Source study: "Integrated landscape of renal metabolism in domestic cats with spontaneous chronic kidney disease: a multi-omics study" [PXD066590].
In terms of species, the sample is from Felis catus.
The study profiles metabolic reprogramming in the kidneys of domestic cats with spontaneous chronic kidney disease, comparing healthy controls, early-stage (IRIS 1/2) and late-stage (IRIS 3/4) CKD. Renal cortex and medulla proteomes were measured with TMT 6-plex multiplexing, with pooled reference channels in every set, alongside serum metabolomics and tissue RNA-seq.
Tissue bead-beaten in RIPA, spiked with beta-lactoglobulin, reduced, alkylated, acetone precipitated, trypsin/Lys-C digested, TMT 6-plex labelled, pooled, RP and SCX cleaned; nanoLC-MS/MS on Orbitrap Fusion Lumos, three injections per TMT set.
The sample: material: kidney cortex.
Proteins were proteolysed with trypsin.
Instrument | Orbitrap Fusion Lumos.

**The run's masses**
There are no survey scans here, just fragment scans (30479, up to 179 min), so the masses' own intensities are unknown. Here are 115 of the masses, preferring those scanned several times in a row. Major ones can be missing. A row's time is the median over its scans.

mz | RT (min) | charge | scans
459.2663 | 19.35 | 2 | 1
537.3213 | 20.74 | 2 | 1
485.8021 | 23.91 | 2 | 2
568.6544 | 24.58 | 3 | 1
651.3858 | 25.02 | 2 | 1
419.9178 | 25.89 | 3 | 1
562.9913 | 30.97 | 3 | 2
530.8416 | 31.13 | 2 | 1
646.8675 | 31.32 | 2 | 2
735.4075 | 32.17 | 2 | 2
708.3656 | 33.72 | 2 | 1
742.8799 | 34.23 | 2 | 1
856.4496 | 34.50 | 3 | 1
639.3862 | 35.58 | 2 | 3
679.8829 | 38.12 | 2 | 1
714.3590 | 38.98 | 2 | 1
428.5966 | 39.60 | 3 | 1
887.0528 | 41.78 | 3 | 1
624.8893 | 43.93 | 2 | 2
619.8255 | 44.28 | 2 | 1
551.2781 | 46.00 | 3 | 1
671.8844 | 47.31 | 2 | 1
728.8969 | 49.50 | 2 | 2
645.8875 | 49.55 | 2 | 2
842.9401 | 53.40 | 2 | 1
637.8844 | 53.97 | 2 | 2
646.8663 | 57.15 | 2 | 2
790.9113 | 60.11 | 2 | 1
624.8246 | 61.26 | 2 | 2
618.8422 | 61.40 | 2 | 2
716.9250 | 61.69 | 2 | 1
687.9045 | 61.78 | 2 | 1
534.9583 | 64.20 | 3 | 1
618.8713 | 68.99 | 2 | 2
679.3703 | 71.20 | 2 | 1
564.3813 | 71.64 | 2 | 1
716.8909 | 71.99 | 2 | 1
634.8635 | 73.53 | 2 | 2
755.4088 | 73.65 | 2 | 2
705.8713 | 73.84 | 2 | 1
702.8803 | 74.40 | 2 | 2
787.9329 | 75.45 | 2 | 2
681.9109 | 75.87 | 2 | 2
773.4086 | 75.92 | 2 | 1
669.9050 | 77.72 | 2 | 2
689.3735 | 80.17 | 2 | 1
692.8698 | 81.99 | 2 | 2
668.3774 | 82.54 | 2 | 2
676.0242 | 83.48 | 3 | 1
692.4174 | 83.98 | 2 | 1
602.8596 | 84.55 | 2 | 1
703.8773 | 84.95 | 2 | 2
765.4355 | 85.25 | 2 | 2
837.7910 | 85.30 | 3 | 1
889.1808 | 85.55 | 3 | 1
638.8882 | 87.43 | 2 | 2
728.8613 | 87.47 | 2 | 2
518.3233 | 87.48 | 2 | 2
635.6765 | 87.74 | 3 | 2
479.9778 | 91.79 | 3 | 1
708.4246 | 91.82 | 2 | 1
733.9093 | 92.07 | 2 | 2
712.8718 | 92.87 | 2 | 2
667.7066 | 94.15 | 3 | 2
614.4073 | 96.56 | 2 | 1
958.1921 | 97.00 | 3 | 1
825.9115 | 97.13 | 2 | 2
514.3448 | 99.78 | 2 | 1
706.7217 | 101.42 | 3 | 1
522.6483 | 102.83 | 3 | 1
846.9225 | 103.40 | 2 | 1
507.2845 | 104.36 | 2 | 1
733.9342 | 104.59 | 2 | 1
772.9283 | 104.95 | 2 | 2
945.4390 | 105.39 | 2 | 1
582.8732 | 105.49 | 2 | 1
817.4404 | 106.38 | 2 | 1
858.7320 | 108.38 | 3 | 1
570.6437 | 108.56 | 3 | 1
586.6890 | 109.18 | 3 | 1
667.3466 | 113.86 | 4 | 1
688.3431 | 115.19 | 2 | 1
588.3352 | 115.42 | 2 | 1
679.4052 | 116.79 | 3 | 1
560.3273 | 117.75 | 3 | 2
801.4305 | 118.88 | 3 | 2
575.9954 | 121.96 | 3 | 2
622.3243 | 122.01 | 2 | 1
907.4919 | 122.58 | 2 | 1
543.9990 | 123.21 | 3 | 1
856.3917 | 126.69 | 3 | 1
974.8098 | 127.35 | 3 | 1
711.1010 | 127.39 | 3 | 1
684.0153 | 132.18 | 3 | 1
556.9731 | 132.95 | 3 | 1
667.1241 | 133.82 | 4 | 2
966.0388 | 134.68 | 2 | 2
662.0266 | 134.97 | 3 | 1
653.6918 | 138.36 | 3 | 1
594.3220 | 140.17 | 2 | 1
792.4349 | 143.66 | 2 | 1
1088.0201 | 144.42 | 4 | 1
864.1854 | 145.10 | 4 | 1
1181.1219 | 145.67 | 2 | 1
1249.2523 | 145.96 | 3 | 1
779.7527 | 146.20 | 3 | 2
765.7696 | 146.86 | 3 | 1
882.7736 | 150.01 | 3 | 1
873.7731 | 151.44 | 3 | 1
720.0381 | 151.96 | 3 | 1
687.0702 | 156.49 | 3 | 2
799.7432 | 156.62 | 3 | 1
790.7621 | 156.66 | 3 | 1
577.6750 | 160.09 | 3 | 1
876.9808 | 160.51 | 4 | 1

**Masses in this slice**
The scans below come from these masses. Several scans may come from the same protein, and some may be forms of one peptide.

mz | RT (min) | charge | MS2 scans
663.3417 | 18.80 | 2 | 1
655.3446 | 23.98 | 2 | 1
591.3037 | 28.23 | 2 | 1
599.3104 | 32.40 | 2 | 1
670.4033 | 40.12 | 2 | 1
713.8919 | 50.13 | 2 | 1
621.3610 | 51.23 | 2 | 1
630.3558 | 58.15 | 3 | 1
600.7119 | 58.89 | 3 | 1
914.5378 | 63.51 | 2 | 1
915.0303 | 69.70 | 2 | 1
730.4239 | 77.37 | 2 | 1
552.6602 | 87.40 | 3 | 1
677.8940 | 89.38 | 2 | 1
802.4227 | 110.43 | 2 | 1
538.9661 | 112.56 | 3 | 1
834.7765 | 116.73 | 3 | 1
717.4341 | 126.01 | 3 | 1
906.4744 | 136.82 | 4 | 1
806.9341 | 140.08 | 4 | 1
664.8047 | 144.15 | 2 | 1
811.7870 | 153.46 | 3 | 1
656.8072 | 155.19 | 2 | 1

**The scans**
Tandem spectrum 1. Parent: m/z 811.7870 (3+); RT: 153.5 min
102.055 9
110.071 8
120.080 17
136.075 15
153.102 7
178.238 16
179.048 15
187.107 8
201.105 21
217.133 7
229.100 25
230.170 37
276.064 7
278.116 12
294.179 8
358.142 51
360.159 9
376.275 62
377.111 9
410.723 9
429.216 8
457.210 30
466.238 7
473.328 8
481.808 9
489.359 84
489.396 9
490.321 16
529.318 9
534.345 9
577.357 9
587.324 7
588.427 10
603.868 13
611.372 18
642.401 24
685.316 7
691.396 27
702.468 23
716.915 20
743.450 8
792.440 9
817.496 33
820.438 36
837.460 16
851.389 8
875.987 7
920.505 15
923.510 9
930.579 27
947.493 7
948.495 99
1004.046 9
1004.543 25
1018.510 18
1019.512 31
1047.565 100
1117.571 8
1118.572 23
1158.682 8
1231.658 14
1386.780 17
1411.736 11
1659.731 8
Peak annotations:
y1 376.275
y2 489.359
y3 588.427
y4 702.468
y5 817.496
y6 930.579
y8 1158.682
y10 1386.780
b2 490.321
b3 577.357
b4 691.396
b5 820.438
b6 948.495
b7 1047.565
a5 792.440
a6 920.505
int(PM-CO) 201.105
int(PM) 229.100
int(PME) 358.142
int(MEV) 360.159
int(VPME) 457.210
imm. E 102.055
imm. F 120.080
cleaved tag 230.170
Assignment: [TMT6plex]-FISNEQVPMEVIDNVIK[TMT6plex] 99%

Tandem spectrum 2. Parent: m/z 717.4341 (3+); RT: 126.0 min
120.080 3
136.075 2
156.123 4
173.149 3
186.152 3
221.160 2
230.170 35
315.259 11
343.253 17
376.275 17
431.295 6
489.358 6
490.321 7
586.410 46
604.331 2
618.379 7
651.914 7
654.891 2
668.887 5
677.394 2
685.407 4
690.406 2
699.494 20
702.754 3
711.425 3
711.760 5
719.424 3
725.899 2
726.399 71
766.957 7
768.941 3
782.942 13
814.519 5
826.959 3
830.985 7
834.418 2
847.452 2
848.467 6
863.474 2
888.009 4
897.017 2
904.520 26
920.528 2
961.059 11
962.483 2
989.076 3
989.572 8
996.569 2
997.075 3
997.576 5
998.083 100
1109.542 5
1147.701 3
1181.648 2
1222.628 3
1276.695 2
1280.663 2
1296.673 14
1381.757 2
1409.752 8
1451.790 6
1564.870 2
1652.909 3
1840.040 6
Peak annotations:
y1 376.275
y2 489.358
y3 586.410
y4 699.494
y5 814.519
y7^2+ 651.914
y9^2+ 766.957
y10^2+ 830.985
y11^2+ 904.520
b1 343.253
b2 490.321
b3 618.379
b4 719.424
b5 848.467
b7^2+ 668.887
b8 1451.790
b8^2+ 726.399
b9 1564.870
b9^2+ 782.942
b11^2+ 888.009
b6-NH3 962.483
a1 315.259
parent-H2O^3+ 711.425
parent-NH3^3+ 711.760
int(MK[TMT6plex]D) 604.331
imm. F 120.080
cleaved tag 230.170
Assignment: [TMT6plex]-IFQTEMK[TMT6plex]DIPLK[TMT6plex] 99%

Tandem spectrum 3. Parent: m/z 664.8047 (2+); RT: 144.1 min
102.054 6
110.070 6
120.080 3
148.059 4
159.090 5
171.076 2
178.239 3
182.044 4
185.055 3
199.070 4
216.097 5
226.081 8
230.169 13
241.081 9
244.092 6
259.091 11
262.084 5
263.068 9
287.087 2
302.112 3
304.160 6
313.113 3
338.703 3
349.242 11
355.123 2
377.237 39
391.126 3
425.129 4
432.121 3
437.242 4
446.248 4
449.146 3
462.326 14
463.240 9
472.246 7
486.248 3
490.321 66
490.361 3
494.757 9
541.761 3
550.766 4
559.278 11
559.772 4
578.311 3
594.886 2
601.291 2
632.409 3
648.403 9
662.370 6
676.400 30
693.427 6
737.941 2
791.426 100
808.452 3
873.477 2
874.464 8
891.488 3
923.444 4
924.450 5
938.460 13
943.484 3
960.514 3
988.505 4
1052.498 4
Peak annotations:
y1 148.059
b1 377.237
b2 490.321
b3 676.400
b4 791.426
b5 938.460
b6 1052.498
y2-H2O 259.091
b5-CH4SO 874.464
b6-CH4SO 988.505
a1 349.242
a2 462.326
a3 648.403
int(NE-CO) 216.097
int(NE-H2O) 226.081
int(NE) 244.092
int(M[Oxidation]N) 262.084
int(DM[Oxidation]) 263.068
int(WD) 302.112
int(M[Oxidation]NE) 391.126
int(WDM[Oxidation]) 449.146
imm. E 102.054
imm. F 120.080
imm. W 159.090
cleaved tag 230.169
Assignment: [TMT6plex]-FIWDM[Oxidation]NEE 99%

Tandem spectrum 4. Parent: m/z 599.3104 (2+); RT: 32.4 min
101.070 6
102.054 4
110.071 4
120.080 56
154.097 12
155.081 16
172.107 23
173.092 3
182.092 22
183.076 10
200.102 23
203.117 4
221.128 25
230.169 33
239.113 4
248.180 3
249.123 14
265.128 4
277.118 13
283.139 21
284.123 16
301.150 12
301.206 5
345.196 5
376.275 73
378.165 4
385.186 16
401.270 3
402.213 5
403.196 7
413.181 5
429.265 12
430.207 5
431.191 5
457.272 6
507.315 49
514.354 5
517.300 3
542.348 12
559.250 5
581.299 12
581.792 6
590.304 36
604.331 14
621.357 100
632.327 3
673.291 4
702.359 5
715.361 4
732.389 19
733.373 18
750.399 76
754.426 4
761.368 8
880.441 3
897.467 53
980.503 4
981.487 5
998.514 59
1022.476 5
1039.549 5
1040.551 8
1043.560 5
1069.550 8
Peak annotations:
y1 376.275
y2 507.315
y3 621.357
y4 750.399
y5 897.467
y6 998.514
y7 1069.550
b2 200.102
b3 301.150
y3-NH3 604.331
y4-H2O 732.389
y4-NH3 733.373
y5-NH3 880.441
y6-H2O 980.503
y6-NH3 981.487
b2-H2O 182.092
b2-NH3 183.076
b3-H2O 283.139
b3-NH3 284.123
b4-H2O 430.207
b4-NH3 431.191
b5-H2O 559.250
b6-H2O 673.291
a1 101.070
a2 172.107
parent-H2O^2+ 590.304
int(AT-H2O) 155.081
int(AT) 173.092
int(TF-CO) 221.128
int(TF) 249.123
int(FE) 277.118
int(TFE) 378.165
imm. E 102.054
imm. F 120.080
cleaved tag 230.169
Assignment: QATFENMK[TMT6plex] 99%

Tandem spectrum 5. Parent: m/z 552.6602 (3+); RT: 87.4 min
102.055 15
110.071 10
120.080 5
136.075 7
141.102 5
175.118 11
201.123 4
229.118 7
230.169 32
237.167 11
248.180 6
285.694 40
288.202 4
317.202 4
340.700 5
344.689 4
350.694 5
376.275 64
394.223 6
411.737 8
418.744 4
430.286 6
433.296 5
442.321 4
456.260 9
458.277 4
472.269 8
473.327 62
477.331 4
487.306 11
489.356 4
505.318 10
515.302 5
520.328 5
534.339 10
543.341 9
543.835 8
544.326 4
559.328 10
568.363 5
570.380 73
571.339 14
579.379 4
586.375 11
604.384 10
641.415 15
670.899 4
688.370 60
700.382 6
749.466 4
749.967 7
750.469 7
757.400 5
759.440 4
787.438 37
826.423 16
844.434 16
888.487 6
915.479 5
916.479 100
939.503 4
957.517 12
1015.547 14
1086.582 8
Peak annotations:
y1 376.275
y2 473.327
y2^2+ 237.167
y3 570.380
y3^2+ 285.694
y4 641.415
b1 317.202
b2 430.286
b3 559.328
b4 688.370
b5 787.438
b6 916.479
b7 1015.547
b8 1086.582
a5 759.440
a6 888.487
int(EV-CO) 201.123
int(EV) 229.118
imm. E 102.055
cleaved tag 230.169
Assignment: [TMT6plex]-SIEEVEVAPPK[TMT6plex] 99%

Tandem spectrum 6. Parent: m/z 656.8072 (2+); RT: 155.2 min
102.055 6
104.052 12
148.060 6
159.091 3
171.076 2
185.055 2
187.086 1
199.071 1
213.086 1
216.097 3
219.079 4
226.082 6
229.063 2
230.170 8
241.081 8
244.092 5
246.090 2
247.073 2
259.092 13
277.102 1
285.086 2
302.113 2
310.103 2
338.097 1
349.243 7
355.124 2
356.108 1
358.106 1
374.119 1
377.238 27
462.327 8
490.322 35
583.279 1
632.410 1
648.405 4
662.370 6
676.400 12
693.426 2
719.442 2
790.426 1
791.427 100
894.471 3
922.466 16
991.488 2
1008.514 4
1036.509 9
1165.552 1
Compared with scan 3, the neutral mass is about 16.00 Da lighter. The peaks in common include scan 3's b1, b2, b3, b4 and y1. Moved by the same mass: that scan's b5 to 922.466, b6 to 1036.509.
Peak annotations:
y1 148.060
y2 277.102
b1 377.238
b2 490.322
b3 676.400
b4 791.427
b5 922.466
b6 1036.509
b7 1165.552
y2-H2O 259.092
y3-NH3 374.119
a1 349.243
a2 462.327
a3 648.405
a5 894.471
a6 1008.514
int(NE-CO) 216.097
int(DM-CO) 219.079
int(NE-H2O) 226.082
int(NE) 244.092
int(MN) 246.090
int(DM) 247.073
int(WD) 302.113
imm. E 102.055
imm. M 104.052
imm. W 159.091
cleaved tag 230.170
Assignment: [TMT6plex]-FIWDMNEE 99%

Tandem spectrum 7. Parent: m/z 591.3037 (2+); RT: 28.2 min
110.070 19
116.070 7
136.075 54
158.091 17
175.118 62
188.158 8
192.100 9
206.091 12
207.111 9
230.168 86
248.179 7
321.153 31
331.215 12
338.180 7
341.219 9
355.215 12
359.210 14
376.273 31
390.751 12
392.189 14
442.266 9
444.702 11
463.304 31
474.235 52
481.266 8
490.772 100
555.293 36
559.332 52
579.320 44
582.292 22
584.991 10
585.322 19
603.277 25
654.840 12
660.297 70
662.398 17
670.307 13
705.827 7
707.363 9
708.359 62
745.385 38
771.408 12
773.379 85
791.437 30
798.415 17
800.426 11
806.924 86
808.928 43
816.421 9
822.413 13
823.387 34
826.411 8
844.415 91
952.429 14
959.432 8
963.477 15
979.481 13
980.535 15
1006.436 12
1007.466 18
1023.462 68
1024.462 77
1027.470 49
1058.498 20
Peak annotations:
y1 175.118
y2 338.180
y5 579.320
y6 708.359
y7 823.387
b1 359.210
b2 474.235
b3 603.277
b4 660.297
b5 773.379
b6 844.415
y1-NH3 158.091
y2-NH3 321.153
y3-NH3 392.189
b6-H2O 826.411
a1 331.215
a5 745.385
a6 816.421
parent-H2O^2+ 582.292
imm. Y 136.075
cleaved tag 230.168
Assignment: [TMT6plex]-EDEGIAYR 99%

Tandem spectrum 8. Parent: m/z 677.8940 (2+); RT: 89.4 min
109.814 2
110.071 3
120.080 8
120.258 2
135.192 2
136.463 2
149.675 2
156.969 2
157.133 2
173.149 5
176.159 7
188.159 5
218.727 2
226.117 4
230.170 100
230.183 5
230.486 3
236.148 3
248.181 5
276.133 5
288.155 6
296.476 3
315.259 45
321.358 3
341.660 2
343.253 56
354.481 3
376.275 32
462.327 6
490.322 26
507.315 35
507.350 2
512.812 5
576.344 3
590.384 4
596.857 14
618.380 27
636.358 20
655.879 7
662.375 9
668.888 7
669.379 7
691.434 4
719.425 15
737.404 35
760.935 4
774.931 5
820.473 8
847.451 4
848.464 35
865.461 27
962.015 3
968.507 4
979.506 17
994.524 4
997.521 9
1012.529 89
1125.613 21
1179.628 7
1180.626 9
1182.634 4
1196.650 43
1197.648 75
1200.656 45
Relative to scan 2, the neutral mass is about 795.51 Da lighter. Recurring here: that scan's b1, b2, b3, b4, b5 and y1.
Peak annotations:
y1 376.275
y2 507.315
y3 636.358
y4 737.404
y5 865.461
y6 1012.529
b1 343.253
b2 490.322
b3 618.380
b4 719.425
b5 848.464
b6 979.506
y5-H2O 847.451
y6-H2O 994.524
a1 315.259
a2 462.327
a3 590.384
a4 691.434
a5 820.473
parent-H2O^2+ 668.888
parent-NH3^2+ 669.379
int(FQ) 276.133
imm. F 120.080
cleaved tag 230.170
Assignment: [TMT6plex]-IFQTEMK[TMT6plex] 99%

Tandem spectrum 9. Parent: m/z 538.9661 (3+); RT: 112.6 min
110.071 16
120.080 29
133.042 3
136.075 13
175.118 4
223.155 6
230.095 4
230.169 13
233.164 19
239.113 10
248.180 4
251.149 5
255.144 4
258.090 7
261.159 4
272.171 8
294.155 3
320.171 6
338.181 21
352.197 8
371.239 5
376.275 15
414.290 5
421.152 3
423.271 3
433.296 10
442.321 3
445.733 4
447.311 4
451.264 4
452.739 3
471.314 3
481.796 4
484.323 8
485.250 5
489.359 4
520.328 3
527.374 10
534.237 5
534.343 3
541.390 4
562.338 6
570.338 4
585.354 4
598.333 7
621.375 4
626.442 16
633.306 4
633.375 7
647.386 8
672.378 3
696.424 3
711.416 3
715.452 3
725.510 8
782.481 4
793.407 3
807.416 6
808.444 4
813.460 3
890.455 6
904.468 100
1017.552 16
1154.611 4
Peak annotations:
y1 175.118
y2 272.171
y3 371.239
y4 484.323
y5 647.386
y6 807.416
y7 904.468
y7^2+ 452.739
y8 1017.552
y9 1154.611
b2 261.159
b5 598.333
b6 711.416
y2-NH3 255.144
a2 233.164
a5 570.338
int(HI-CO) 223.155
int(PC[Carbamidomethyl]-CO) 230.095
int(TH) 239.113
int(HI) 251.149
int(PC[Carbamidomethyl]) 258.090
int(VTH-H2O) 320.171
int(VTH) 338.181
int(THI) 352.197
int(PC[Carbamidomethyl]Y) 421.152
int(VTHI) 451.264
int(FVTH) 485.250
int(IPC[Carbamidomethyl]Y) 534.237
int(PC[Carbamidomethyl]YLV) 633.306
imm. H 110.071
imm. F 120.080
imm. C(cam) 133.042
imm. Y 136.075
Assignment: LFVTHIPC[Carbamidomethyl]YLVPR 99%

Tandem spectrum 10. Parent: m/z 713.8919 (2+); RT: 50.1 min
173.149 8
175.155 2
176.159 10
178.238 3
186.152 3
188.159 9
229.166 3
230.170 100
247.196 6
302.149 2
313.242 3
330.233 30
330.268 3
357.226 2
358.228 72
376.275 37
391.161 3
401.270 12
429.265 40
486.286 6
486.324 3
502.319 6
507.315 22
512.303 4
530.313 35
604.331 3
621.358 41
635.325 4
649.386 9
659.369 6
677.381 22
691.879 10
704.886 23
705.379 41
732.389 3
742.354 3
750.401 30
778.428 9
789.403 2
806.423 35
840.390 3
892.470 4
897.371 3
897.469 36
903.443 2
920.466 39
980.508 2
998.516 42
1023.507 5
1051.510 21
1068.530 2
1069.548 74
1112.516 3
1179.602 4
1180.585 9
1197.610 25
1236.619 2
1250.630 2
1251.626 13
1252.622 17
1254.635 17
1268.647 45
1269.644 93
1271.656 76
Relative to scan 4, the neutral mass is about 229.16 Da heavier. The peaks in common include scan 4's y1, y2, y3, y4, y5, y6 and y7. Shifted by that mass: scan 4's b2 to 429.265, b3 to 530.313.
Peak annotations:
y1 376.275
y2 507.315
y3 621.358
y4 750.401
y5 897.469
y6 998.516
y7 1069.548
b1 358.228
b2 429.265
b3 530.313
b4 677.381
b5 806.423
b6 920.466
b7 1051.510
y3-NH3 604.331
y4-H2O 732.389
y6-H2O 980.508
b3-H2O 512.303
b4-H2O 659.369
b5-NH3 789.403
b6-NH3 903.443
a1 330.233
a2 401.270
a3 502.319
a4 649.386
a5 778.428
a6 892.470
a7 1023.507
parent-H2O^2+ 704.886
parent-NH3^2+ 705.379
int(FEN) 391.161
cleaved tag 230.170
Assignment: [TMT6plex]-QATFENMK[TMT6plex] 99%

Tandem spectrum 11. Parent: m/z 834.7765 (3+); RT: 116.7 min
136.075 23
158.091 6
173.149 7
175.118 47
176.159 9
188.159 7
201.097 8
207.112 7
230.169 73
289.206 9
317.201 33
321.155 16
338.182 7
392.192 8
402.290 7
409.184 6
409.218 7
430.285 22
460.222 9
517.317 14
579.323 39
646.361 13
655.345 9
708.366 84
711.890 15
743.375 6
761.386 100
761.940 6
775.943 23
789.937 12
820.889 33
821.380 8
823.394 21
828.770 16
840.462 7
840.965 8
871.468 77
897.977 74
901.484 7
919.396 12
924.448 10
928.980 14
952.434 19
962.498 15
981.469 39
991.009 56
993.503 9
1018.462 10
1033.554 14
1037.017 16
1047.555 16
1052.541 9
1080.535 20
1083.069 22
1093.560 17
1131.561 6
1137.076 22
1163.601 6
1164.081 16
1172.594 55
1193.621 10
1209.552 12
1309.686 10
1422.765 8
Relative to scan 7, this peptide measures about 1320.71 Da heavier. Shared peaks include that scan's y1, y2, y5, y6 and y7.
Peak annotations:
y1 175.118
y2 338.182
y3 409.218
y5 579.323
y6 708.366
y7 823.394
y8 952.434
y9 1309.686
y9^2+ 655.345
y10 1422.765
y10^2+ 711.890
y12^2+ 789.937
y13^2+ 871.468
y14^2+ 928.980
y15^2+ 993.503
y16^2+ 1037.017
y17^2+ 1093.560
b1 317.201
b2 430.285
b3 517.317
b4 646.361
b5 761.386
b6 924.448
b7 981.469
b8 1080.535
b9 1193.621
b10^2+ 775.943
b11^2+ 840.462
b12^2+ 897.977
b13^2+ 962.498
b14^2+ 991.009
b15^2+ 1047.555
b16^2+ 1083.069
y1-NH3 158.091
y2-NH3 321.155
y3-NH3 392.192
b5-H2O 743.375
a1 289.206
a2 402.290
a8 1052.541
parent-H2O^3+ 828.770
imm. Y 136.075
cleaved tag 230.169
b11^2+ M+1 840.965
Assignment: [TMT6plex]-SLSEDYGVLK[TMT6plex]EDEGIAYR 99%

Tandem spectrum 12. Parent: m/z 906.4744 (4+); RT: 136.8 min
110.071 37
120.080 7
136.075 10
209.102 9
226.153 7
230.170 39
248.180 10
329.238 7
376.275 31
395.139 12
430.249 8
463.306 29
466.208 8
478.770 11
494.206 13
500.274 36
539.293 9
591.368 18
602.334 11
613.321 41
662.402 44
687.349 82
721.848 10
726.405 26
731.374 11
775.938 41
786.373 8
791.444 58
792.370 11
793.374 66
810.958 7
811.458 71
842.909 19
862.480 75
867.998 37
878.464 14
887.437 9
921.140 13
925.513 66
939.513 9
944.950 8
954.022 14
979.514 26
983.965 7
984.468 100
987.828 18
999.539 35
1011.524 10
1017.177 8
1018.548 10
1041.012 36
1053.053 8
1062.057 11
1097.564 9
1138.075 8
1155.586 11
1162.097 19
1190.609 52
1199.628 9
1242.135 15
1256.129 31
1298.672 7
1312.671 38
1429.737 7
Peak annotations:
y1 376.275
y2 463.306
y3 591.368
y4 662.402
y5 791.444
y6 862.480
y7 999.539
y7^2+ 500.274
y11 1429.737
y15^2+ 887.437
y16^2+ 944.950
y21^2+ 1199.628
y26^3+ 979.514
b2 430.249
b5 687.349
b7^2+ 478.770
b10^2+ 613.321
b12^2+ 726.405
b13^2+ 775.938
b14^2+ 811.458
b15^2+ 867.998
b16^2+ 925.513
b17^2+ 954.022
b18^2+ 1018.548
b19^2+ 1062.057
b21^2+ 1162.097
b22^2+ 1190.609
b23^2+ 1256.129
b24^2+ 1312.671
b25^3+ 921.140
b27^3+ 987.828
b7-NH3 939.513
b19-H2O^2+ 1053.053
int(HA) 209.102
imm. H 110.071
cleaved tag 230.170
Assignment: [TMT6plex]-AEAADLRPGDIIVAIN[Deamidated]GESAEGMLHAEAQSK[TMT6plex] 99%

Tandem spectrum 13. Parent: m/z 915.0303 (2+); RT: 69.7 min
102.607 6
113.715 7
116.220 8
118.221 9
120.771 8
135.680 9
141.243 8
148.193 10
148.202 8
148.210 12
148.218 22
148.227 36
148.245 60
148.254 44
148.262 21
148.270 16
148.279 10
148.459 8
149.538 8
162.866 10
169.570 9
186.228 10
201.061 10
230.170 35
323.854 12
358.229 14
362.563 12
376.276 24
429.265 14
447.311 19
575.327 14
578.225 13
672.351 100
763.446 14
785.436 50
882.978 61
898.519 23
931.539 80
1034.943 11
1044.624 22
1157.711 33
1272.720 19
Peak annotations:
y1 376.276
y2 447.311
y6 763.446
y8 931.539
y9 1044.624
y10 1157.711
b2 358.229
b3 429.265
b5 672.351
b6 785.436
b7 898.519
cleaved tag 230.170
Assignment: [TMT6plex]-GAAQN[Deamidated]IIPASTGAAK[TMT6plex] 95%

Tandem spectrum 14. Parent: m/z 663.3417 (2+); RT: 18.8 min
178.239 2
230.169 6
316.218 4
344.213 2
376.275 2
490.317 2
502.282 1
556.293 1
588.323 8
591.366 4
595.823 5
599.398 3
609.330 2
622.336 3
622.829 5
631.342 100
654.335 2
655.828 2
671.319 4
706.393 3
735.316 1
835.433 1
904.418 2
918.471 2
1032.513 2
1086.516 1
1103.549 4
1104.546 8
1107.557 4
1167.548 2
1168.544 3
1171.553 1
Peak annotations:
y1 376.275
y2 490.317
y3 591.366
y4 706.393
y5 835.433
b1 344.213
b4 735.316
y6-CH4SO 918.471
b3-CH4SO 556.293
b4-CH4SO 671.319
a1 316.218
parent-CH4SO^2+ 631.342
parent-H2O^2+ 654.335
cleaved tag 230.169
Assignment: [TMT6plex]-NM[Oxidation]EDTNK[TMT6plex] 90%

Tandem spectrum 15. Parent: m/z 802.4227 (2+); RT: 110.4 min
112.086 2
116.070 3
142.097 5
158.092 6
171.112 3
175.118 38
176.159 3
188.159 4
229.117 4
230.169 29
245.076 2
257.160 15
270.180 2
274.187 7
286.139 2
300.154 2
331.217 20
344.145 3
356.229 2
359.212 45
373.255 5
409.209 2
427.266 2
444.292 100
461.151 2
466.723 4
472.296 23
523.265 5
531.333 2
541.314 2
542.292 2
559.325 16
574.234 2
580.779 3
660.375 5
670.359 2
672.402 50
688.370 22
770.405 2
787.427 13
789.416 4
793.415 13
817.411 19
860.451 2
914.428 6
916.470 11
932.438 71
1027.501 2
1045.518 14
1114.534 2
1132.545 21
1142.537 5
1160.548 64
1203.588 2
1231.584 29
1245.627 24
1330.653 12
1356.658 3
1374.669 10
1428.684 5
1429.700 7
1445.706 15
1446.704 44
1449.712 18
Peak annotations:
y1 175.118
y2 274.187
y3 373.255
y4 444.292
y6 672.402
y7 787.427
y8 916.470
y9^2+ 523.265
y10 1132.545
y11 1245.627
b1 359.212
b2 472.296
b3 559.325
b4 688.370
b5 817.411
b6 932.438
b7 1045.518
b8 1160.548
b9 1231.584
b10 1330.653
y1-NH3 158.092
y2-NH3 257.160
y3-NH3 356.229
y4-NH3 427.266
y5-NH3 542.292
y7-NH3 770.405
y10-H2O 1114.534
b3-H2O 541.314
b4-H2O 670.359
b6-H2O 914.428
b8-H2O 1142.537
a1 331.217
a3 531.333
a4 660.375
a5 789.416
a9 1203.588
parent-H2O^2+ 793.415
int(AV) 171.112
int(DL) 229.117
int(ED) 245.076
int(AVV) 270.180
int(DAV) 286.139
int(LDA) 300.154
int(DLD) 344.145
int(SEED) 461.151
imm. R-NH3 112.086
cleaved tag 230.169
Assignment: [TMT6plex]-ELSEEDLDAVVR 99%

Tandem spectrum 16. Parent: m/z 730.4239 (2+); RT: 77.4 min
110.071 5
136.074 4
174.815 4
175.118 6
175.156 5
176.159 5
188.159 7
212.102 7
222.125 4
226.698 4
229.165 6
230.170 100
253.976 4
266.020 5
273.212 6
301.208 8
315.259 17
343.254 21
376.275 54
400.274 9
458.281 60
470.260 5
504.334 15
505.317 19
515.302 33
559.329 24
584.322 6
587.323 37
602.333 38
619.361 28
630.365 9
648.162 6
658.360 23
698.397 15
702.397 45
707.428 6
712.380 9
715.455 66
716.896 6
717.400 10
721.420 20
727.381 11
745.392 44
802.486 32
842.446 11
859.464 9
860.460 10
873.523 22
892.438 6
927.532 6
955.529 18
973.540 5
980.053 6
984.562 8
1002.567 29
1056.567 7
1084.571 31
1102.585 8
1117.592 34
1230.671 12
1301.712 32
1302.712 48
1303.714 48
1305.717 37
Peak annotations:
y1 376.275
y2 505.317
y4 715.455
y5 802.486
y6 873.523
y7 1002.567
y8 1117.592
b1 343.254
b2 458.281
b3 587.323
b4 658.360
b5 745.392
b6 842.446
b7 955.529
b8 1084.571
y7-H2O 984.562
b5-H2O 727.381
a1 315.259
a3 559.329
a4 630.365
a5 717.400
a7 927.532
parent-H2O^2+ 721.420
cleaved tag 230.170
Assignment: [TMT6plex]-IDEASPLEK[TMT6plex] 99%

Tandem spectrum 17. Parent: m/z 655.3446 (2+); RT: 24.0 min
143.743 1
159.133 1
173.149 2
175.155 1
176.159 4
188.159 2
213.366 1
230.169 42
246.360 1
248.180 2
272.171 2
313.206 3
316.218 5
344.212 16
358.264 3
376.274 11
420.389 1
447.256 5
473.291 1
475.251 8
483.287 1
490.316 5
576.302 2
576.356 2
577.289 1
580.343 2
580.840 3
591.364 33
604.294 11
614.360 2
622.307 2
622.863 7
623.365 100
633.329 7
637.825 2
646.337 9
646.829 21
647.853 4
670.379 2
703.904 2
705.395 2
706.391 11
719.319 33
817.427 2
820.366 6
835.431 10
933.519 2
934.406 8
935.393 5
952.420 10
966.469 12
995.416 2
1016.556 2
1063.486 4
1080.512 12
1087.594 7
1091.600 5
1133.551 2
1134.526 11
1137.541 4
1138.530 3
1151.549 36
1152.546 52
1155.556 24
Against scan 14, this peptide measures about 15.99 Da lighter. Shared peaks include scan 14's b1, y1, y2, y3, y4 and y5. Moved by the same mass: that scan's b4 to 719.319.
Peak annotations:
y1 376.274
y2 490.316
y3 591.364
y4 706.391
y5 835.431
y6 966.469
b1 344.212
b2 475.251
b3 604.294
b4 719.319
b5 820.366
b6 934.406
y1-H2O 358.264
y2-NH3 473.291
y5-H2O 817.427
a1 316.218
a2 447.256
a3 576.302
parent-H2O^2+ 646.337
parent-NH3^2+ 646.829
cleaved tag 230.169
Assignment: [TMT6plex]-NMEDTNK[TMT6plex] 99%

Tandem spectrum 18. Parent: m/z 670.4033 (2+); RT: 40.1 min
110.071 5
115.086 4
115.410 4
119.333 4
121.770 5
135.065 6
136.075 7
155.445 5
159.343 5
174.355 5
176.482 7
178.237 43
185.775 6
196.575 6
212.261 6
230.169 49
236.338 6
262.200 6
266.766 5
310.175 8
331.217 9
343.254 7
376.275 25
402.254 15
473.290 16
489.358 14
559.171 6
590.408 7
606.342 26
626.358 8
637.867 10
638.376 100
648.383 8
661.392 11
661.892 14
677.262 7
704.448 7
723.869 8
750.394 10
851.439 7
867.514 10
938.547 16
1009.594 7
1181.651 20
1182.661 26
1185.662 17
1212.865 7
Peak annotations:
y1 376.275
y2 489.358
y3 590.408
y4 704.448
y5 867.514
y6 938.547
y7 1009.594
b1 331.217
b2 402.254
b3 473.290
b5 750.394
b6 851.439
parent-H2O^2+ 661.392
parent-NH3^2+ 661.892
imm. Y 136.075
cleaved tag 230.169
Assignment: [TMT6plex]-TAAYNTLK[TMT6plex] 99%

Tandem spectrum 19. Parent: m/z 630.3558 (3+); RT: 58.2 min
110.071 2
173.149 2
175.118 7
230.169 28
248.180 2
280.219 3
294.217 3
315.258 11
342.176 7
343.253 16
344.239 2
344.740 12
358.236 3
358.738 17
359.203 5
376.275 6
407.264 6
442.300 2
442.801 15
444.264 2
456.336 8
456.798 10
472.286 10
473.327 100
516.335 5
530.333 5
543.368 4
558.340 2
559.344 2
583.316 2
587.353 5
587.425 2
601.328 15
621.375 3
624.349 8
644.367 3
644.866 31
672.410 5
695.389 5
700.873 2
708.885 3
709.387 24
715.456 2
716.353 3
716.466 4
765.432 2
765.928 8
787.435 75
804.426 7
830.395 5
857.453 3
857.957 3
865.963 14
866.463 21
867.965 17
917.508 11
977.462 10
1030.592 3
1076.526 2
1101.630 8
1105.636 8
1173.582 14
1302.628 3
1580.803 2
Peak annotations:
y1 175.118
y3 359.203
y4 472.286
y5 601.328
y6 716.353
y7 830.395
y8 977.462
y9 1076.526
y10 1173.582
y11 1302.628
b1 587.425
b1^2+ 294.217
b2 716.466
b2^2+ 358.738
b3^2+ 407.264
b4^2+ 456.798
b5^2+ 530.333
b6^2+ 587.353
b7^2+ 644.866
b8^2+ 709.387
b9^2+ 765.928
y3-NH3 342.176
y5-H2O 583.316
b8-NH3^2+ 700.873
parent-H2O^3+ 624.349
cleaved tag 230.169
Assignment: [TMT6plex]-K[TMT6plex]EPVFNDELPSR 99%

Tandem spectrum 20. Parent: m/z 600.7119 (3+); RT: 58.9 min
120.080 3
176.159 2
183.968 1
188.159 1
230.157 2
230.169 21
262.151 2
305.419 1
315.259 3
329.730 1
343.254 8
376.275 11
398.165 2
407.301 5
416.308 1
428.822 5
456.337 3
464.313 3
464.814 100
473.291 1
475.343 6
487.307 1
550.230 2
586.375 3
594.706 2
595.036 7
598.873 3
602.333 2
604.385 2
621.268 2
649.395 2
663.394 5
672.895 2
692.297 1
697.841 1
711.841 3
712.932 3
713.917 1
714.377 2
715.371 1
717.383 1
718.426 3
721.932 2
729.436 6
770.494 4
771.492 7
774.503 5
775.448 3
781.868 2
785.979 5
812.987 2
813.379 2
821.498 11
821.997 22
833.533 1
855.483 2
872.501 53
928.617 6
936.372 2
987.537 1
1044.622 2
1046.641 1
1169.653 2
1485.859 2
Peak annotations:
y1 376.275
y2 475.343
y3 604.385
y4 718.426
y5 775.448
y6 872.501
y7 987.537
y8^2+ 672.895
y9^2+ 729.436
b1 343.254
b2 456.337
b3^2+ 407.301
b4 928.617
b4^2+ 464.814
b7^2+ 598.873
b8^2+ 663.394
b9^2+ 712.932
y3-H2O 586.375
y6-NH3 855.483
a1 315.259
parent-H2O^3+ 594.706
parent-NH3^3+ 595.036
int(PGNE) 398.165
int(K[TMT6plex]D) 473.291
cleaved tag 230.169
Assignment: [TMT6plex]-LLK[TMT6plex]DPGNEVK[TMT6plex] 99%

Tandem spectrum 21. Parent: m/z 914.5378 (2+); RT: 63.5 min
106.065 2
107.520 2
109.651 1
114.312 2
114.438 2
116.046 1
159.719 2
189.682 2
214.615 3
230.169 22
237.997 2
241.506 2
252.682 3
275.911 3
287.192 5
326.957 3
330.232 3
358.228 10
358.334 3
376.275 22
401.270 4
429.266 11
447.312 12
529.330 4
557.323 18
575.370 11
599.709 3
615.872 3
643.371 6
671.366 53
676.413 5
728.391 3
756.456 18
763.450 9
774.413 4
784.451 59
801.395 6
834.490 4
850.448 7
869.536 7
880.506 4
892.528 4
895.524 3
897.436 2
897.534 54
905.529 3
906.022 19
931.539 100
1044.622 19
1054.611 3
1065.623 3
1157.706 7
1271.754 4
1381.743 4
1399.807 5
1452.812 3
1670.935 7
Compared with scan 13, this peptide measures about 0.99 Da lighter. Recurring here: that scan's b2, b3, y1, y2, y6, y8, y9 and y10. Moved by the same mass: scan 13's b5 to 671.366, b6 to 784.451, b7 to 897.534.
Peak annotations:
y1 376.275
y2 447.312
y4 575.370
y5 676.413
y6 763.450
y7 834.490
y8 931.539
y9 1044.622
y10 1157.706
y11 1271.754
y12 1399.807
b1 287.192
b2 358.228
b3 429.266
b4 557.323
b5 671.366
b6 784.451
b7 897.534
b9 1065.623
b7-NH3 880.506
a2 330.232
a3 401.270
a4 529.330
a5 643.371
a6 756.456
a7 869.536
parent-H2O^2+ 905.529
parent-NH3^2+ 906.022
cleaved tag 230.169
Assignment: [TMT6plex]-GAAQNIIPASTGAAK[TMT6plex] 99%

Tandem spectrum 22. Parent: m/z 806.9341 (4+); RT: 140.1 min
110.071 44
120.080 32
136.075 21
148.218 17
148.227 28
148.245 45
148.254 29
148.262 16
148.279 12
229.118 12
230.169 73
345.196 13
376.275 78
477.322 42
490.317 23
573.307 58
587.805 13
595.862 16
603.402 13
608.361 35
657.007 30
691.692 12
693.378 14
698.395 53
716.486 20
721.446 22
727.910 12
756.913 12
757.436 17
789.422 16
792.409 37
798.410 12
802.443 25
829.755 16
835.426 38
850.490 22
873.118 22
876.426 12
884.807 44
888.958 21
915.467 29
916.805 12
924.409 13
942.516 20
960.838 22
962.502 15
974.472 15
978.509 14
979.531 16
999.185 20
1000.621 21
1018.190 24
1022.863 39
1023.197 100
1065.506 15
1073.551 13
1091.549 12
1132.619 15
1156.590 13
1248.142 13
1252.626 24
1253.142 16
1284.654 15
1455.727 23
Peak annotations:
y1 376.275
y2 477.322
y3 608.361
y4 721.446
y5 850.490
y6 979.531
y9^2+ 698.395
y12^2+ 888.958
y17^3+ 884.807
y19^3+ 960.838
b1 345.196
b3 573.307
b6^2+ 595.862
b9^2+ 789.422
b11^2+ 915.467
b15^3+ 792.409
b16^2+ 1252.626
b16^3+ 835.426
b17^3+ 873.118
b18^3+ 916.805
y6-NH3 962.502
int(ID) 229.118
imm. H 110.071
imm. F 120.080
cleaved tag 230.169
Assignment: [TMT6plex]-DIDFLK[TMT6plex]EEEHDRFLEEIMTK[TMT6plex] 99%
Likely co-fragmented peptide: [TMT6plex]-QLSAQGQMTQLC[Carbamidomethyl]ELINK[TMT6plex], 3+, precursor 807.44. Ions: y2 490.317, y3 603.402, y4 716.486, b5 757.436, b7 942.516, b8 1073.551

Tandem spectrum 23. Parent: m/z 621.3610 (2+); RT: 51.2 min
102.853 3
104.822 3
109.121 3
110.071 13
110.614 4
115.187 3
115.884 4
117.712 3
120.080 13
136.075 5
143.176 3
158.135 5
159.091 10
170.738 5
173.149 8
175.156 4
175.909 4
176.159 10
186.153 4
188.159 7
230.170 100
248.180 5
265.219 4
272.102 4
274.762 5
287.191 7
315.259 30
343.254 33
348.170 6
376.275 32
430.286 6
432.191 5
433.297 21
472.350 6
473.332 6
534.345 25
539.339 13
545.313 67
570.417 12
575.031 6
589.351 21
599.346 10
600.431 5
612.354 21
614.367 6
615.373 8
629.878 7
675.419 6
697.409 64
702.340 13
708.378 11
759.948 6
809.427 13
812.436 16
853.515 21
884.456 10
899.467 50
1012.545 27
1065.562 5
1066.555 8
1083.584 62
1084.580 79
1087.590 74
Peak annotations:
y1 376.275
y2 433.297
y3 534.345
y4 697.409
y5 812.436
y6 899.467
b1 343.254
b2 430.286
b3 545.313
b4 708.378
b5 809.427
a1 315.259
parent-H2O^2+ 612.354
imm. Y 136.075
cleaved tag 230.170
Assignment: [TMT6plex]-LSDYTGK[TMT6plex] 99%

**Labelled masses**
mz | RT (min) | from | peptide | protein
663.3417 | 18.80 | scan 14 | [TMT6plex]-NM[Oxidation]EDTNK[TMT6plex] | Sulfotransferase (A0ABI7XJ22)
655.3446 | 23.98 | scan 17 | [TMT6plex]-NMEDTNK[TMT6plex] | Sulfotransferase (A0ABI7XJ22)
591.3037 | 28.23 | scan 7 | [TMT6plex]-EDEGIAYR | PRDX2
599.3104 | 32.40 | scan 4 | QATFENMK[TMT6plex] | Sulfotransferase (A0ABI7XJ22)
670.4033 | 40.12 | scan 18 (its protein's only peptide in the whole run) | [TMT6plex]-TAAYNTLK[TMT6plex] | ATP6V1C2 (rests on one peptide)
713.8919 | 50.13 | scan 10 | [TMT6plex]-QATFENMK[TMT6plex] | Sulfotransferase (A0ABI7XJ22)
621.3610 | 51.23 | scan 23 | [TMT6plex]-LSDYTGK[TMT6plex] | PRDX2
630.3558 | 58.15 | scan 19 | [TMT6plex]-K[TMT6plex]EPVFNDELPSR | Flavin-containing monooxygenase (A0ABI7WA93)
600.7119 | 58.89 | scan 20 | [TMT6plex]-LLK[TMT6plex]DPGNEVK[TMT6plex] | ECI2
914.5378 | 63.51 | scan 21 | [TMT6plex]-GAAQNIIPASTGAAK[TMT6plex] | GAPDH
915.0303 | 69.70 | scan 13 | [TMT6plex]-GAAQN[Deamidated]IIPASTGAAK[TMT6plex] | GAPDH
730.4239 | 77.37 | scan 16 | [TMT6plex]-IDEASPLEK[TMT6plex] | ADH1C
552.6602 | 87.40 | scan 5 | [TMT6plex]-SIEEVEVAPPK[TMT6plex] | ADH1C
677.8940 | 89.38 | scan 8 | [TMT6plex]-IFQTEMK[TMT6plex] | Sulfotransferase (A0ABI7XJ22)
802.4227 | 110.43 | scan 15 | [TMT6plex]-ELSEEDLDAVVR | Sulfotransferase (A0ABI7XJ22)
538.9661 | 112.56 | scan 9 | LFVTHIPC[Carbamidomethyl]YLVPR | Sulfotransferase (A0ABI7XJ22)
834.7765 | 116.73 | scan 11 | [TMT6plex]-SLSEDYGVLK[TMT6plex]EDEGIAYR | PRDX2
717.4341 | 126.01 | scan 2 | [TMT6plex]-IFQTEMK[TMT6plex]DIPLK[TMT6plex] | Sulfotransferase (A0ABI7XJ22)
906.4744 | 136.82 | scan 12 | [TMT6plex]-AEAADLRPGDIIVAIN[Deamidated]GESAEGMLHAEAQSK[TMT6plex] | PDZ and LIM domain protein 2 (A0ABI8A1V2)
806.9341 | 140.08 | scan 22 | [TMT6plex]-DIDFLK[TMT6plex]EEEHDRFLEEIMTK[TMT6plex] | IMPDH2
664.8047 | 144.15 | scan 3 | [TMT6plex]-FIWDM[Oxidation]NEE | Sulfotransferase (A0ABI7XJ22)
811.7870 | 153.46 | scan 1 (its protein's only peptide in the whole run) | [TMT6plex]-FISNEQVPMEVIDNVIK[TMT6plex] | IYD (rests on one peptide)
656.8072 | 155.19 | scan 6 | [TMT6plex]-FIWDMNEE | Sulfotransferase (A0ABI7XJ22)

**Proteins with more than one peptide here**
- Scans 2, 3, 4, 6, 8, 9, 10, 14, 15 and 17: 7 peptides of Sulfotransferase (LOC101091113, A0ABI7XJ22). These scans cover residues 17-23, 114-126, 223-242 and 289-308 of its 308 residues.
- Scans 5 and 16: 2 peptides of alcohol dehydrogenase (ADH1C, A0ABI7ZWV5). These scans cover residues 23-33 and 161-169 of its 375 residues.
- Scans 7, 11 and 23: 3 peptides of Peroxiredoxin-2 (PRDX2, A0ABI8ARQ5). These scans cover residues 30-36 and 110-127 of its 198 residues.